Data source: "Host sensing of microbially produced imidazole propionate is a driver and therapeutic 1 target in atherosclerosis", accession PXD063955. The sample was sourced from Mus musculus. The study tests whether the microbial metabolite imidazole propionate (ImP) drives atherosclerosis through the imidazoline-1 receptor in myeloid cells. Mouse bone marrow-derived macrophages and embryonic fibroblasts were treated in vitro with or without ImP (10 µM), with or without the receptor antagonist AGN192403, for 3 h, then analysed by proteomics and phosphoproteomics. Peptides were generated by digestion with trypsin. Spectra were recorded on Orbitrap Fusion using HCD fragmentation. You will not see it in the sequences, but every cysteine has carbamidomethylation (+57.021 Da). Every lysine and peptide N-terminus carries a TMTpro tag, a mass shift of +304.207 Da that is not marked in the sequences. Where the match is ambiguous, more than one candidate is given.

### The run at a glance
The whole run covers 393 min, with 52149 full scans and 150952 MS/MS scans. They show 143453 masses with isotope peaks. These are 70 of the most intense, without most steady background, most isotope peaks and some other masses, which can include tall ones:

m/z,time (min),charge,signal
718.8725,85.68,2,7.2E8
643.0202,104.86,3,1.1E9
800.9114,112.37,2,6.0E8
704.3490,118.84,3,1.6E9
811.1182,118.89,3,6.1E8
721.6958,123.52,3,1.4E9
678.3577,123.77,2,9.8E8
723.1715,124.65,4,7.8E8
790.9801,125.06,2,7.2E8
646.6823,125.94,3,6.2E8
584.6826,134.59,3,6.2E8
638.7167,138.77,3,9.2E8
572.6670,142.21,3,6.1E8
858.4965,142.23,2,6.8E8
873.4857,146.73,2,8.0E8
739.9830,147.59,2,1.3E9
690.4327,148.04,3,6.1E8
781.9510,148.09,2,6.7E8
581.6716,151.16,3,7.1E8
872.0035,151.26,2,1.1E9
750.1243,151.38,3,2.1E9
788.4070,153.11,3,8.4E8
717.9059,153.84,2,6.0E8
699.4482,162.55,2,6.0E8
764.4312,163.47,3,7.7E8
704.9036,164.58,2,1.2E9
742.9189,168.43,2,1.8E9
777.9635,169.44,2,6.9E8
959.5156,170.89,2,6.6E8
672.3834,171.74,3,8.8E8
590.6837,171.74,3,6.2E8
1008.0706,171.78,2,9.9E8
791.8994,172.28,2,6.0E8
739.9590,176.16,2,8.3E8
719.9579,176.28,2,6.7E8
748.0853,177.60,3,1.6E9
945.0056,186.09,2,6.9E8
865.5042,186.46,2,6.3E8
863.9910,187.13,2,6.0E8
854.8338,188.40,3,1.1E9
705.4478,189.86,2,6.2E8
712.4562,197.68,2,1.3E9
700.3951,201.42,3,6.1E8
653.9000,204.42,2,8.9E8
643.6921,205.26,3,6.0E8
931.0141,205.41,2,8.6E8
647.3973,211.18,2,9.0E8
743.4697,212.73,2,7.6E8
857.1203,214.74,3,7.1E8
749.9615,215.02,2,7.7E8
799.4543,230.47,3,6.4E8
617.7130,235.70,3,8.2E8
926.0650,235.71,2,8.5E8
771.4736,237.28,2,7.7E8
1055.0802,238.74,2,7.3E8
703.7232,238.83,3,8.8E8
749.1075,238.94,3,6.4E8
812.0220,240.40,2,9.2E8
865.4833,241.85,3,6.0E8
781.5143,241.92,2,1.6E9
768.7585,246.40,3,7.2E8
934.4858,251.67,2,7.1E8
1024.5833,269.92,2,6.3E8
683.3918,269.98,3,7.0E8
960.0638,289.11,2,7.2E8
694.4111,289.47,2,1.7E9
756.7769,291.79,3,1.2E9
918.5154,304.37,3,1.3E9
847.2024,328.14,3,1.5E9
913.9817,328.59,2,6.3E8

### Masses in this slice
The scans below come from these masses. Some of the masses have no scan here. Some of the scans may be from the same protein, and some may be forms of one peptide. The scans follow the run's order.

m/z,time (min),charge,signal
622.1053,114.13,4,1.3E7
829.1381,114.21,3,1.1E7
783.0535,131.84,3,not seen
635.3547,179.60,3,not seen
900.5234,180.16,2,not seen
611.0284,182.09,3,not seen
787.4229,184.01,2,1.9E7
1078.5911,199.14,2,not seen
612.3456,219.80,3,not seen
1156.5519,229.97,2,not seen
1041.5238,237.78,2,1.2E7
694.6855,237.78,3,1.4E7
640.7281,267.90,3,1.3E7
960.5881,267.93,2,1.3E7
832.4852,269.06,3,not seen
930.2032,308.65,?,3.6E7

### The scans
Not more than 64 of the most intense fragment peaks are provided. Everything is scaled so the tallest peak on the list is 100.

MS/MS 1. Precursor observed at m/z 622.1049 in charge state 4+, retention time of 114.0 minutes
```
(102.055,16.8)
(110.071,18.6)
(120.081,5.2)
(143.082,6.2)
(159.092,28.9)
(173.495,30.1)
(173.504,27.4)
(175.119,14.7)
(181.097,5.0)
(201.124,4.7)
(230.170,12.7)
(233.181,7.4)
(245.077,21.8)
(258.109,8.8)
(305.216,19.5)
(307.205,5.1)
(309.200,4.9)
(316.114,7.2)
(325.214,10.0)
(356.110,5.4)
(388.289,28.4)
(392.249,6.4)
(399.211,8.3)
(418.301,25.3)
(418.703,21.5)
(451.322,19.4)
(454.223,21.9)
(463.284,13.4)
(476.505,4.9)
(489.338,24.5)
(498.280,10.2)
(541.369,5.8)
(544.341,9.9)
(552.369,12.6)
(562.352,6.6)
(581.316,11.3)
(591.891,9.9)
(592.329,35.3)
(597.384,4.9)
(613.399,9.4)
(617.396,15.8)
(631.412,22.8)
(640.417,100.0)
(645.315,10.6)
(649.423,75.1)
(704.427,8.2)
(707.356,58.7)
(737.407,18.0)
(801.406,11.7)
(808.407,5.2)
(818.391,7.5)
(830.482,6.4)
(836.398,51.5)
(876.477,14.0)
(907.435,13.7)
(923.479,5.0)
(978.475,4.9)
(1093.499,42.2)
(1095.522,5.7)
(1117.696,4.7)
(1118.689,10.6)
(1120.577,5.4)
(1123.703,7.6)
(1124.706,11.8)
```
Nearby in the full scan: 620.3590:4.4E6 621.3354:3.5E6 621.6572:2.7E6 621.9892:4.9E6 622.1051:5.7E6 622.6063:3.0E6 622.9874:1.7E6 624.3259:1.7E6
Fragment assignments:
* 451.322 = y(1)
* 552.369 = y(2)
* 649.423 = y(3)
* 325.214 = y(3)++
* 541.369 = y(4)++
* 591.891 = y(5)++
* 640.417 = y(6)++
* 392.249 = b(1)
* 463.284 = b(2)
* 592.329 = b(3)
* 707.356 = b(4)
* 836.398 = b(5)
* 907.435 = b(6)
* 978.475 = b(7)
* 1093.499 = b(8)
* 631.412 = y(3)-H2O
* 818.391 = b(5)-H2O
* 808.407 = a(5)
* 143.082 = int. AA
* 245.077 = int. ED
* 258.109 = int. AAD
* 316.114 = int. AED
* 102.055 = Imm-E
* 305.216 = tag ion
Peptide matches: {"SAEDEAADLPTKPTK": "very strong, 99%"}
Source protein: PEST proteolytic signal-containing nuclear protein (Pcnp, Q6P8I4)

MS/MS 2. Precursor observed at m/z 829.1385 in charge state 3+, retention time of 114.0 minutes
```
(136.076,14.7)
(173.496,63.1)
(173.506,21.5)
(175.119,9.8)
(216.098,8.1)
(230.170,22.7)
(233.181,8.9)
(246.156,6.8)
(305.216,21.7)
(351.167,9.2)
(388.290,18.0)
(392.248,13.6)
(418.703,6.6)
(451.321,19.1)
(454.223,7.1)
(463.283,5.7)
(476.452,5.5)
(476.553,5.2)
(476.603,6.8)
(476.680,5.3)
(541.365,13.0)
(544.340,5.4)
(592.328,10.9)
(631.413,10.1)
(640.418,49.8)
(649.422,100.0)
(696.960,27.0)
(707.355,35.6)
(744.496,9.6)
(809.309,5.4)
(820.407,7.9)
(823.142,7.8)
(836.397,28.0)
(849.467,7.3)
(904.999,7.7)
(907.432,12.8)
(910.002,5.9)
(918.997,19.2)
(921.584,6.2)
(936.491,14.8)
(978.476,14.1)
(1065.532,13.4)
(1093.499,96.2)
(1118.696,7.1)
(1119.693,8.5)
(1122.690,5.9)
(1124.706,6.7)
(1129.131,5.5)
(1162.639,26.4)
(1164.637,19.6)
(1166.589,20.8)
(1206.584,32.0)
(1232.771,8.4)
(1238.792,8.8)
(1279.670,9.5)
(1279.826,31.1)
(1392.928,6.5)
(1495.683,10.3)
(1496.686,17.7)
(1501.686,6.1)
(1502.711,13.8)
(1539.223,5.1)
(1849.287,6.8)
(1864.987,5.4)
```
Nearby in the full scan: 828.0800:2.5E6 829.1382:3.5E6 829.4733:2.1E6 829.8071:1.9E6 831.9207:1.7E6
The same neutral mass as scan 1, at another charge and at about the same time. The peaks in common include that scan's b(5), b(6), b(7), b(8), y(1), y(3), y(4)++ and y(6)++.
Fragment assignments:
* 451.321 = y(1)
* 649.422 = y(3)
* 541.365 = y(4)++
* 1279.826 = y(6)
* 640.418 = y(6)++
* 696.960 = y(7)++
* 392.248 = b(1)
* 463.283 = b(2)
* 592.328 = b(3)
* 707.355 = b(4)
* 836.397 = b(5)
* 907.432 = b(6)
* 978.476 = b(7)
* 1093.499 = b(8)
* 1206.584 = b(9)
* 918.997 = b(12)++
* 631.413 = y(3)-H2O
* 823.142 = p-H2O+++
* 744.496 = int. LPTK
* 305.216 = tag ion
Peptide matches: {"SAEDEAADLPTKPTK": "very strong, 99%"}
Source protein: PEST proteolytic signal-containing nuclear protein (Pcnp, Q6P8I4)

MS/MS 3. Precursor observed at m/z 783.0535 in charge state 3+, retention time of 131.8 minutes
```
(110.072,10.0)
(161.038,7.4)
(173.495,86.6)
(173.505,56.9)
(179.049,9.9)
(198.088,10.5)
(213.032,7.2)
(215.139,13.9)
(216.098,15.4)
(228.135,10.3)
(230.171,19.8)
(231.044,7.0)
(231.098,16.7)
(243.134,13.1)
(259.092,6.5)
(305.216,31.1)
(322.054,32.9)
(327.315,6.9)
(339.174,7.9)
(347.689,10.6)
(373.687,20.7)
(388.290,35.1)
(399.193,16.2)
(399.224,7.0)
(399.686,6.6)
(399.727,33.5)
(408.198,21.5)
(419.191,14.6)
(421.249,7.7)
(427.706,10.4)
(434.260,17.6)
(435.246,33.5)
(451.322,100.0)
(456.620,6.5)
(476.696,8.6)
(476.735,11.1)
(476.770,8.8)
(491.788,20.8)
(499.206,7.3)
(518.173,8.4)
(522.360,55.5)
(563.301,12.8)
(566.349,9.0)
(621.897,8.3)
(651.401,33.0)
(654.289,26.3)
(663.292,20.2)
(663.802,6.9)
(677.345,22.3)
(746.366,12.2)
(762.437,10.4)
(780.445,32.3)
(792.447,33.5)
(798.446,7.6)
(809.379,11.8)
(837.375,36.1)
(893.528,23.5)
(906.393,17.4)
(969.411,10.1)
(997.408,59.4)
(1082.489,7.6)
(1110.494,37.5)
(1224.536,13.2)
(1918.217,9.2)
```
Fragment assignments:
* 451.322 = y(1)
* 522.360 = y(2)
* 651.401 = y(3)
* 780.445 = y(4)
* 893.528 = y(5)
* 434.260 = b(1)
* 563.301 = b(2)
* 677.345 = b(3)
* 837.375 = b(4)
* 997.408 = b(5)
* 1110.494 = b(6)
* 1224.536 = b(7)
* 762.437 = y(4)-H2O
* 809.379 = a(4)
* 969.411 = a(5)
* 305.216 = tag ion
Peptide matches: {"EENCCLNTELEEAK": "very strong, 99%"}
Source protein: Calcium-binding and coiled-coil domain-containing protein 1 (Calcoco1, Q8CGU1)

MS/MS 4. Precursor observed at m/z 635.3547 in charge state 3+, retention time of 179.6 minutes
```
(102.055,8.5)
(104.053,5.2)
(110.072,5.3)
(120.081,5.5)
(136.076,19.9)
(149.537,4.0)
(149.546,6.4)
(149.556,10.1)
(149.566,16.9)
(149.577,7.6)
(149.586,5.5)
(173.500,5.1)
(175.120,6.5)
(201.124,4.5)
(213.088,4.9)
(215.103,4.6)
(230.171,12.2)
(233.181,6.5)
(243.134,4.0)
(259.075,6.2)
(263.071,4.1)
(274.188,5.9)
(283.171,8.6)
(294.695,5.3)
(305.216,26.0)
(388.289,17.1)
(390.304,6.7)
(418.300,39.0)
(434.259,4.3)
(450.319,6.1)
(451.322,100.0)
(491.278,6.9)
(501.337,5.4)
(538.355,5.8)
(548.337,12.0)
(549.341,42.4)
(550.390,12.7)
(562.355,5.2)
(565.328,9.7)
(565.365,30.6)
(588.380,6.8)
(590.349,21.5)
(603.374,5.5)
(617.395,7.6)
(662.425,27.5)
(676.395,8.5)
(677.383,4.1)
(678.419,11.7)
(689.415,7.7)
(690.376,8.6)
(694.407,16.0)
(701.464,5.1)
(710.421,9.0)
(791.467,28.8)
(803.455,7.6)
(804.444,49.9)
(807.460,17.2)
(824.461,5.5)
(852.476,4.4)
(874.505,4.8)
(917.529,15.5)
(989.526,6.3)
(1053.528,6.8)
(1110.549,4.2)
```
Fragment assignments:
* 451.322 = y(1)
* 550.390 = y(2)
* 710.421 = y(3)
* 824.461 = y(4)
* 434.259 = b(1)
* 491.278 = b(2)
* 590.349 = b(3)
* 689.415 = b(4)
* 804.444 = b(5)
* 917.529 = b(6)
* 562.355 = a(3)
* 102.055 = Imm-E
* 136.076 = Imm-Y
* 305.216 = tag ion
Peptide matches: {"EGVVDIYNCVK": "very strong, 99%"}
Source protein: Receptor-type tyrosine-protein phosphatase kappa (Ptprk, P35822) (or a close relative)
Another precursor seems to contribute: LM(ox)IEMDGTENK, 3+, precursor 635.67. Ions: y(2) 565.365, b(3) 678.419, y(3) 694.407, b(4) 807.460, y(5) 852.476, b(6) 1053.528, b(7) 1110.549

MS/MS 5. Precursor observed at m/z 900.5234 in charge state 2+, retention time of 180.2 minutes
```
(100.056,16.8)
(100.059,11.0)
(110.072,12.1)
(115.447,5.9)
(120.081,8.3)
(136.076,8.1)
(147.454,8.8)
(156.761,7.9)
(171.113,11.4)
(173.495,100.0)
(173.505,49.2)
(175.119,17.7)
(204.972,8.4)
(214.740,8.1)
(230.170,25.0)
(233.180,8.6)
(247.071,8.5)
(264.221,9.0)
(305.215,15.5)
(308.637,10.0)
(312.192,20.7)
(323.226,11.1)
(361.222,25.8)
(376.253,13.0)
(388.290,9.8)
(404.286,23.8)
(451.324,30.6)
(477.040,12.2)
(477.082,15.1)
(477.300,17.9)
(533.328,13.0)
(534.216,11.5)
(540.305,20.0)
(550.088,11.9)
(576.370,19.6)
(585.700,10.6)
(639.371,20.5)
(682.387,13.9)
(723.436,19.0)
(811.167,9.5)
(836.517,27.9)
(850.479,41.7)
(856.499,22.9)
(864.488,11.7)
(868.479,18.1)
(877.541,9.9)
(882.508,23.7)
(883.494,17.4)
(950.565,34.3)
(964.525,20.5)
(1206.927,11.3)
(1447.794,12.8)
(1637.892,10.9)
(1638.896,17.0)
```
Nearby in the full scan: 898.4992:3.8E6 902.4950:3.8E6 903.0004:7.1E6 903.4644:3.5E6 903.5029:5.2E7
Fragment assignments:
* 451.324 = y(1)
* 682.387 = y(3)
* 850.479 = y(5)
* 964.525 = y(6)
* 376.253 = b(1)
* 477.300 = b(2)
* 576.370 = b(3)
* 723.436 = b(4)
* 836.517 = b(5)
* 950.565 = b(6)
* 120.081 = Imm-F
* 305.215 = tag ion
Peptide matches: {"ATVFLNPAACK": "very strong, 99%"}
Source protein: Acylglycerol kinase, mitochondrial (Agk, Q9ESW4)

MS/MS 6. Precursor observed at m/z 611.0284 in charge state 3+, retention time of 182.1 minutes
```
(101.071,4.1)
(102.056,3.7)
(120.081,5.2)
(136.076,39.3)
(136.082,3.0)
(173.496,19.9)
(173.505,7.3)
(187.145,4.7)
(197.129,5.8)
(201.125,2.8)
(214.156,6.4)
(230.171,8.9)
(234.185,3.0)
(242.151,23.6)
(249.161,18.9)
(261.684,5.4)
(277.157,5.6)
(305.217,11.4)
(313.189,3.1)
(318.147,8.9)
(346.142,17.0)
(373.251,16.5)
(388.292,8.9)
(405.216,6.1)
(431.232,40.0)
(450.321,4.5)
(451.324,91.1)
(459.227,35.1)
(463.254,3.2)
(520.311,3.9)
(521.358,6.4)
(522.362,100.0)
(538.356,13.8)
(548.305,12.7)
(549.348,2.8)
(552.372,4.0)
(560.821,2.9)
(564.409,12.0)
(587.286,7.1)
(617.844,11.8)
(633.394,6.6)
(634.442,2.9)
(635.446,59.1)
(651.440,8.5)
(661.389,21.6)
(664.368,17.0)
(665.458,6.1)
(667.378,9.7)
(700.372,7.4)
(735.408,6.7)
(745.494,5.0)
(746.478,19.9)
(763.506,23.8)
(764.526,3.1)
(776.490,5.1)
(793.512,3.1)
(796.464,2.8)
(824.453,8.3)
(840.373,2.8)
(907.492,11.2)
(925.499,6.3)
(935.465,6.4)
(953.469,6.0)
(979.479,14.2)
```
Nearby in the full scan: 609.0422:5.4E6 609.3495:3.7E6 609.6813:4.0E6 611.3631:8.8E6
Fragment assignments:
* 451.324 = y(1)
* 564.409 = y(2)
* 665.458 = y(3)
* 793.512 = y(4)
* 548.305 = b(2)
* 661.389 = b(3)
* 824.453 = b(4)
* 925.499 = b(5)
* 776.490 = y(4)-NH3
* 907.492 = b(5)-H2O
* 520.311 = a(2)
* 633.394 = a(3)
* 796.464 = a(4)
* 101.071 = Imm-Q
* 102.056 = Imm-E
* 136.076 = Imm-Y
* 305.217 = tag ion
Peptide matches: {"ENLYTIQTLK": "strong, 90%"}
Source protein: Epsin-3 (Epn3, Q91W69)

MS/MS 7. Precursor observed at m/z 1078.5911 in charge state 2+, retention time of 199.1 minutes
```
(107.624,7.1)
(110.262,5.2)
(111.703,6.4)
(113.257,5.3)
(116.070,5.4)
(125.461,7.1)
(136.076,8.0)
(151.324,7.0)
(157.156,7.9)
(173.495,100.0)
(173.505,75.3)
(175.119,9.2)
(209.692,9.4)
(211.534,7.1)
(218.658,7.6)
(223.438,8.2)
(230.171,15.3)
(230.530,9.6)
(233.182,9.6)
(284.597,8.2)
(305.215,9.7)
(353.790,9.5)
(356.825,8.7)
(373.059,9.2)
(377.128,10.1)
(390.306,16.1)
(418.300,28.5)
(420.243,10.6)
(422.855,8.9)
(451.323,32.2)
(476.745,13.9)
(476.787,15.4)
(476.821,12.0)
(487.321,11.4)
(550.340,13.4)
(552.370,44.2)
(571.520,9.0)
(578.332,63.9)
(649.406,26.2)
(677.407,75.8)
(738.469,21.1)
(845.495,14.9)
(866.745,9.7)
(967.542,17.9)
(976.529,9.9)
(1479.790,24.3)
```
Fragment assignments:
* 451.323 = y(1)
* 552.370 = y(2)
* 738.469 = y(4)
* 967.542 = y(6)
* 1479.790 = y(11)
* 418.300 = b(1)
* 578.332 = b(2)
* 677.407 = b(3)
* 845.495 = b(5)
* 976.529 = b(6)
* 390.306 = a(1)
* 550.340 = a(2)
* 649.406 = a(3)
* 305.215 = tag ion
Peptide matches: {"LCVPAMNVNDSVTK": "very strong, 99%"}
Source protein: S-adenosylhomocysteine hydrolase-like protein 1 (Ahcyl1, Q80SW1) (or a close relative)

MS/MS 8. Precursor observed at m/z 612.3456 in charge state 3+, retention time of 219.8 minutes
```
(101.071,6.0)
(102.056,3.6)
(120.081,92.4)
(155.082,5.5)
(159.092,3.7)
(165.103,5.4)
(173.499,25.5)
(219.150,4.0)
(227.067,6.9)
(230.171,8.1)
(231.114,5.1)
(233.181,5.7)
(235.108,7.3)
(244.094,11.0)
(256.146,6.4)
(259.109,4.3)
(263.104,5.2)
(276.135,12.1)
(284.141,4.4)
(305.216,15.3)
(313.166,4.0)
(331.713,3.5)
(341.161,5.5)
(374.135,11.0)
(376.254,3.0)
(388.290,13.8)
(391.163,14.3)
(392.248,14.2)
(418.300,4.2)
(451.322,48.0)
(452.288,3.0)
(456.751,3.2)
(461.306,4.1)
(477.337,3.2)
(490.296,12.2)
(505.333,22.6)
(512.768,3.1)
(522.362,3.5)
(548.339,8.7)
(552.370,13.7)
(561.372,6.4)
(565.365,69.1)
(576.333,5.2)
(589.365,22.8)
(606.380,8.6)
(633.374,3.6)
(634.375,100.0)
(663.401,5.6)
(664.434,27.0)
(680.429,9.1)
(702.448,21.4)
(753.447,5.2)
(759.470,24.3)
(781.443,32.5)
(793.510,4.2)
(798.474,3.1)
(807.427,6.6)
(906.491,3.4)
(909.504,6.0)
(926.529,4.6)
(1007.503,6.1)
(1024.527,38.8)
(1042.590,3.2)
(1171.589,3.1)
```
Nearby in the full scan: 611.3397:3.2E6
Fragment assignments:
* 451.322 = y(1)
* 565.365 = y(2)
* 664.434 = y(3)
* 926.529 = y(5)
* 392.248 = b(1)
* 505.333 = b(2)
* 634.375 = b(3)
* 781.443 = b(4)
* 909.504 = b(5)
* 1024.527 = b(6)
* 1171.589 = b(7)
* 548.339 = y(2)-NH3
* 1007.503 = b(6)-NH3
* 477.337 = a(2)
* 606.380 = a(3)
* 753.447 = a(4)
* 235.108 = int. DF-CO
* 244.094 = int. QD
* 263.104 = int. DF
* 276.135 = int. FQ
* 391.163 = int. FQD
* 101.071 = Imm-Q
* 102.056 = Imm-E
* 120.081 = Imm-F
* 305.216 = tag ion
Peptide matches: {"SLEFQDFVNK": "very strong, 99%"}
Source protein: Dual specificity mitogen-activated protein kinase kinase 1 (Map2k1, P31938)

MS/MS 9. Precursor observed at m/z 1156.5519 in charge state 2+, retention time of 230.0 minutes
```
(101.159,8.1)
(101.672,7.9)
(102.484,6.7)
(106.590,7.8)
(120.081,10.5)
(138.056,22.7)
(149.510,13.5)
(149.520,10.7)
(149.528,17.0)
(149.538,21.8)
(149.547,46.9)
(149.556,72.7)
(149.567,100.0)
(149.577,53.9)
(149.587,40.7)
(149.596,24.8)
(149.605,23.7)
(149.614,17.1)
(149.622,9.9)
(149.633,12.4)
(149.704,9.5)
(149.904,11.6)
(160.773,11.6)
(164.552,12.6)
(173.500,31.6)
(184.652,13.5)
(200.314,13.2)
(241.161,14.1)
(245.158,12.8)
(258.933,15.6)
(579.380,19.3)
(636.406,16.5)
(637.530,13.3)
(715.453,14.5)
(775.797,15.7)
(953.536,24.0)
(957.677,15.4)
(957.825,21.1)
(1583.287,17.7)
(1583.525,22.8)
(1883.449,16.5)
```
Fragment assignments: nothing assigned
Peptide matches: no peptide assigned

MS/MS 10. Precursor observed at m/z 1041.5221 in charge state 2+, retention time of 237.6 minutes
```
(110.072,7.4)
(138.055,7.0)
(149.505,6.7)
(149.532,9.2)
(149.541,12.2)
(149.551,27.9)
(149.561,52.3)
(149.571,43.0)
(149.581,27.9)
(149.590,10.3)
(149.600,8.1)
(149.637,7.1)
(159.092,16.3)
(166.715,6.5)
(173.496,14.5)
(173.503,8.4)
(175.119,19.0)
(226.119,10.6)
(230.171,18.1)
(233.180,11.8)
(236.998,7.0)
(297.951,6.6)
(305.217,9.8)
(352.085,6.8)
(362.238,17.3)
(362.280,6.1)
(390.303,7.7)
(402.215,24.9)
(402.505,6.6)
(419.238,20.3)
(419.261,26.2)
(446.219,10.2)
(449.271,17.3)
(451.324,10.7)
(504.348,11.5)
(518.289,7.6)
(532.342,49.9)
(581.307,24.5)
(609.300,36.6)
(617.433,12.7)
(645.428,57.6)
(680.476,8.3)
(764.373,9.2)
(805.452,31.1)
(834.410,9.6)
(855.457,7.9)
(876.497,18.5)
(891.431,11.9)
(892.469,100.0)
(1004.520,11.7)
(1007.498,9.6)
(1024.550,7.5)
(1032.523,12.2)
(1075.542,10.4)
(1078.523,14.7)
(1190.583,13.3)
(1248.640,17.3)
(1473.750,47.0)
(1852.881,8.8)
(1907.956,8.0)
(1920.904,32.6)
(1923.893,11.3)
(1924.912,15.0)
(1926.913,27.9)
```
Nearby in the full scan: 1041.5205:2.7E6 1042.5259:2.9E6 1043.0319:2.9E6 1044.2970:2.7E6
Fragment assignments:
* 175.119 = y(1)
* 419.238 = y(3)
* 892.469 = y(7)
* 1007.498 = y(8)
* 1078.523 = y(9)
* 1248.640 = y(11)
* 1473.750 = y(13)
* 362.238 = b(1)
* 449.271 = b(2)
* 609.300 = b(3)
* 834.410 = b(5)
* 891.431 = b(6)
* 1004.520 = b(7)
* 1075.542 = b(8)
* 1190.583 = b(9)
* 402.215 = y(3)-NH3
* 581.307 = a(3)
* 1032.523 = p-H2O++
* 159.092 = Imm-W
* 305.217 = tag ion
Peptide matches: {"GSCPQGLADSSWIPFR": "very strong, 99%"}
Source protein: C-type mannose receptor 2 (Mrc2, Q64449)

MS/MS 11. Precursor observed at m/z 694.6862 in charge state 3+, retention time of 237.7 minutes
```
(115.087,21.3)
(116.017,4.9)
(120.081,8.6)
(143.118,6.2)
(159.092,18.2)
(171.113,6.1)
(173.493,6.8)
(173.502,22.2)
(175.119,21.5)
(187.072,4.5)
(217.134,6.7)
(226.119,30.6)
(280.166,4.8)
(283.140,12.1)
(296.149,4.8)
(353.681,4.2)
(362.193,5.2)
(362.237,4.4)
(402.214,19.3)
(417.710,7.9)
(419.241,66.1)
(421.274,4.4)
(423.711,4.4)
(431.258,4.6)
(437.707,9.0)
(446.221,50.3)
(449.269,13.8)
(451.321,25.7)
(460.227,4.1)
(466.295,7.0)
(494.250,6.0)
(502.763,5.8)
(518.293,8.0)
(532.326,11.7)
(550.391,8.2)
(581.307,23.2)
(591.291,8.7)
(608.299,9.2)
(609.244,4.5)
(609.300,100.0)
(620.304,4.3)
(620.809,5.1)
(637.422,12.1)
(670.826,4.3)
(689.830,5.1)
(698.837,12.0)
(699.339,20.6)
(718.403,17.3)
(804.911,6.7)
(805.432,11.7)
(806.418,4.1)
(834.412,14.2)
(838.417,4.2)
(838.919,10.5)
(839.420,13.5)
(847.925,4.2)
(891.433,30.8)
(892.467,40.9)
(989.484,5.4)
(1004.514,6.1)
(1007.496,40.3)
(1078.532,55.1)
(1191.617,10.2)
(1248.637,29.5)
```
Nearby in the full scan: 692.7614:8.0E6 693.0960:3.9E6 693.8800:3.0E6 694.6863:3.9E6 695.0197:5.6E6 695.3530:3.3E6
The same neutral mass as scan 10, in a different charge state and at about the same time. The peaks in common include that scan's b(6), b(7), y(1), y(3), y(7), y(8), y(9) and y(11).
Fragment assignments:
* 175.119 = y(1)
* 419.241 = y(3)
* 532.326 = y(4)
* 718.403 = y(5)
* 805.432 = y(6)
* 892.467 = y(7)
* 1007.496 = y(8)
* 1078.532 = y(9)
* 1191.617 = y(10)
* 1248.637 = y(11)
* 362.237 = b(1)
* 449.269 = b(2)
* 609.300 = b(3)
* 834.412 = b(5)
* 891.433 = b(6)
* 1004.514 = b(7)
* 402.214 = y(3)-NH3
* 989.484 = y(8)-H2O
* 431.258 = b(2)-H2O
* 591.291 = b(3)-H2O
* 421.274 = a(2)
* 581.307 = a(3)
* 806.418 = a(5)
* 143.118 = int. GL-CO
* 171.113 = int. GL
* 187.072 = int. AD
* 226.119 = int. PQ
* 283.140 = int. PQG
* 120.081 = Imm-F
* 159.092 = Imm-W
Peptide matches: {"GSCPQGLADSSWIPFR": "very strong, 99%"}
Source protein: C-type mannose receptor 2 (Mrc2, Q64449)

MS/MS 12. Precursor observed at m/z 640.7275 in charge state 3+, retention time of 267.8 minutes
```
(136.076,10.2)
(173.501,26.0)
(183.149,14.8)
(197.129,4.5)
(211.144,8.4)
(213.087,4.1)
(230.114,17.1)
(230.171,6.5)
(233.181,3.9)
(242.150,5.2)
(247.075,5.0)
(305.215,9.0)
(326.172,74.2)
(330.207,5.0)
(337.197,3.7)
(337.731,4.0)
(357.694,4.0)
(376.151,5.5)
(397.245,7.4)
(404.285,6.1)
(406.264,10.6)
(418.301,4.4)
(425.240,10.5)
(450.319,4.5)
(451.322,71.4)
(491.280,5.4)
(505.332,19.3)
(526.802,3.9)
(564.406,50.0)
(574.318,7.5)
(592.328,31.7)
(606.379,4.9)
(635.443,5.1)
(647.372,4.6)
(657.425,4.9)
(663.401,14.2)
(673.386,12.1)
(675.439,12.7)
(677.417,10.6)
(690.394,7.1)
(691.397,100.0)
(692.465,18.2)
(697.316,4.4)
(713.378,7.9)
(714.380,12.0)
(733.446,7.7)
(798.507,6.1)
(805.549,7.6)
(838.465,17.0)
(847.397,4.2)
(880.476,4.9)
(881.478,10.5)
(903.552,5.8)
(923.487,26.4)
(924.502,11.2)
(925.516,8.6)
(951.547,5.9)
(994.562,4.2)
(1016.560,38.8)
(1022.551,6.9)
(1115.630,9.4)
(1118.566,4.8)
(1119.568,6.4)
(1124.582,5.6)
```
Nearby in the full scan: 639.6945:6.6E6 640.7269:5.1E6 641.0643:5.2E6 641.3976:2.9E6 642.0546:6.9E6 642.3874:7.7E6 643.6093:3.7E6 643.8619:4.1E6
Fragment assignments:
* 451.322 = y(1)
* 564.406 = y(2)
* 692.465 = y(3)
* 805.549 = y(4)
* 491.280 = b(2)
* 592.328 = b(3)
* 691.397 = b(4)
* 1016.560 = b(7)
* 1115.630 = b(8)
* 675.439 = y(3)-NH3
* 574.318 = b(3)-H2O
* 673.386 = b(4)-H2O
* 663.401 = a(4)
* 183.149 = int. PL-CO
* 197.129 = int. VP
* 211.144 = int. PL
* 242.150 = int. LQ
* 326.172 = int. PLD
* 425.240 = int. VPLD
* 305.215 = tag ion
Peptide matches: {"GETVPLDVLQIK": "very strong, 99%"}
Source protein: Acylglycerol kinase, mitochondrial (Agk, Q9ESW4)

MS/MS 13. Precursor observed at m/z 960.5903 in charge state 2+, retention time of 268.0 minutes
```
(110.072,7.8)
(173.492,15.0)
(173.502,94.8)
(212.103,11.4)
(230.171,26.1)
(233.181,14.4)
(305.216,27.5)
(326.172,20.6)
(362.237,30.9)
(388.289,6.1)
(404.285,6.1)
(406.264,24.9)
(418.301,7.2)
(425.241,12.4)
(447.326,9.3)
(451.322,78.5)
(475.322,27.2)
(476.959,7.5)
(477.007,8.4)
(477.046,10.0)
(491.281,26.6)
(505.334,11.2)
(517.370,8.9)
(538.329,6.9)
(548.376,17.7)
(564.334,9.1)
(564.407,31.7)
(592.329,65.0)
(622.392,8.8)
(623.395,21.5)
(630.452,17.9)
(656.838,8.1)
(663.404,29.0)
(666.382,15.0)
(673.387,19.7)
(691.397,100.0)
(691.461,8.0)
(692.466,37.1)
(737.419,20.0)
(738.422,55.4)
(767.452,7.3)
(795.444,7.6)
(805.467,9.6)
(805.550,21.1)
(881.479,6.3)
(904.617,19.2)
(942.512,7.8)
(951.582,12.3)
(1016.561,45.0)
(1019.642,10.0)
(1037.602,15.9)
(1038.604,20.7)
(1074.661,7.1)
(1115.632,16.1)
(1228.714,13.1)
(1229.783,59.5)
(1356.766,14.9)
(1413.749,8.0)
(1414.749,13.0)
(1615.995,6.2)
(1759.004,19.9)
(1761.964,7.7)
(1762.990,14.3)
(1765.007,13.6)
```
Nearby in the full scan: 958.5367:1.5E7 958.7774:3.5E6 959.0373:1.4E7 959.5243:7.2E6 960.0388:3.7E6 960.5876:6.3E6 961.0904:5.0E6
Same neutral mass as scan 12, at another charge and at about the same time. Shared peaks include scan 12's b(3), b(4), b(7), b(8), y(1), y(2), y(3) and y(4).
Fragment assignments:
* 451.322 = y(1)
* 564.407 = y(2)
* 692.466 = y(3)
* 805.550 = y(4)
* 904.617 = y(5)
* 1019.642 = y(6)
* 1229.783 = y(8)
* 362.237 = b(1)
* 491.281 = b(2)
* 592.329 = b(3)
* 691.397 = b(4)
* 1016.561 = b(7)
* 1115.632 = b(8)
* 1228.714 = b(9)
* 1356.766 = b(10)
* 673.387 = b(4)-H2O
* 564.334 = a(3)
* 663.404 = a(4)
* 951.582 = p-H2O++
* 326.172 = int. PLD
* 425.241 = int. VPLD
* 538.329 = int. PLDVL
* 666.382 = int. PLDVLQ
* 305.216 = tag ion
Peptide matches: {"GETVPLDVLQIK": "very strong, 99%"}
Source protein: Acylglycerol kinase, mitochondrial (Agk, Q9ESW4)

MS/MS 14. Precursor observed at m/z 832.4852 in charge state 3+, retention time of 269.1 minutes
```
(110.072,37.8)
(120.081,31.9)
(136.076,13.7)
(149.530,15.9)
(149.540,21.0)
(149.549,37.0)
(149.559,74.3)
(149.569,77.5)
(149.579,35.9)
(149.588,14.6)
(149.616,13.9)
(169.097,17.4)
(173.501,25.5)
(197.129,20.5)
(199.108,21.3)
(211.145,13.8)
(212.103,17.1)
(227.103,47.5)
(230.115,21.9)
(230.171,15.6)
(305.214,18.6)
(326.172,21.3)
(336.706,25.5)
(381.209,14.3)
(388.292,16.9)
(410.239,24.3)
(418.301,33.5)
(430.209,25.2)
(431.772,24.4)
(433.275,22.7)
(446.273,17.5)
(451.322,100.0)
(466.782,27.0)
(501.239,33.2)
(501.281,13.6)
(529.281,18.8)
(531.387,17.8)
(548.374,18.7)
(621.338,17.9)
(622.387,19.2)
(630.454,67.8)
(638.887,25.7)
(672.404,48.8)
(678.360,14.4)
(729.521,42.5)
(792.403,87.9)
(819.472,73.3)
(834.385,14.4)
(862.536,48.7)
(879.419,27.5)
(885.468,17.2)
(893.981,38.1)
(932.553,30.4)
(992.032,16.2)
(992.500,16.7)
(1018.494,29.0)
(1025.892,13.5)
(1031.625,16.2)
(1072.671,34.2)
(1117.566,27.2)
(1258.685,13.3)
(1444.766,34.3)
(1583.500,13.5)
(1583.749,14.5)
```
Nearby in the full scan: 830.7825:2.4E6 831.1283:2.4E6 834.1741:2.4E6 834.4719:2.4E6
Fragment assignments:
* 451.322 = y(1)
* 862.536 = y(5)
* 431.772 = y(5)++
* 1072.671 = y(7)
* 433.275 = b(1)
* 672.404 = b(4)
* 819.472 = b(5)
* 932.553 = b(6)
* 1031.625 = b(7)
* 120.081 = Imm-F
* 136.076 = Imm-Y
* 305.214 = tag ion
Peptide matches: {"QPAAFIVTQYPLPNTVK": "strong, 90%"}
Source protein: Receptor-type tyrosine-protein phosphatase kappa (Ptprk, P35822)

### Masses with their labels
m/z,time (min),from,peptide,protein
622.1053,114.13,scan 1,SAEDEAADLPTKPTK,Pcnp
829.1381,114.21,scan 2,SAEDEAADLPTKPTK,Pcnp
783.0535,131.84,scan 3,EENCCLNTELEEAK,Calcoco1
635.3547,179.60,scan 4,EGVVDIYNCVK,Ptprk (or a close relative)
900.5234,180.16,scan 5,ATVFLNPAACK,Agk
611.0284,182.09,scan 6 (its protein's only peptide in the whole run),ENLYTIQTLK,Epn3 (rests on one peptide)
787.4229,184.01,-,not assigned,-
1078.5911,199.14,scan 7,LCVPAMNVNDSVTK,Ahcyl1 (or a close relative)
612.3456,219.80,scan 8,SLEFQDFVNK,Map2k1
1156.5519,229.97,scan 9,not assigned,-
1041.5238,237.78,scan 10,GSCPQGLADSSWIPFR,Mrc2
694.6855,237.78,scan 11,GSCPQGLADSSWIPFR,Mrc2
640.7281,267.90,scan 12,GETVPLDVLQIK,Agk
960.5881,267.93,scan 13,GETVPLDVLQIK,Agk
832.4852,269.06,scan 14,QPAAFIVTQYPLPNTVK,Ptprk
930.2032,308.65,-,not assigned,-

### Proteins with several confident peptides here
- Scans 4 and 14: 2 peptides of Receptor-type tyrosine-protein phosphatase kappa (Ptprk, P35822). These scans cover residues 1123-1133 and 1258-1274 of its 1457 residues. 1 of the peptides could also come from a close relative.
- Scans 5, 12 and 13: 2 peptides of Acylglycerol kinase, mitochondrial (Agk, Q9ESW4). These scans cover residues 63-73 and 185-196 of its 421 residues.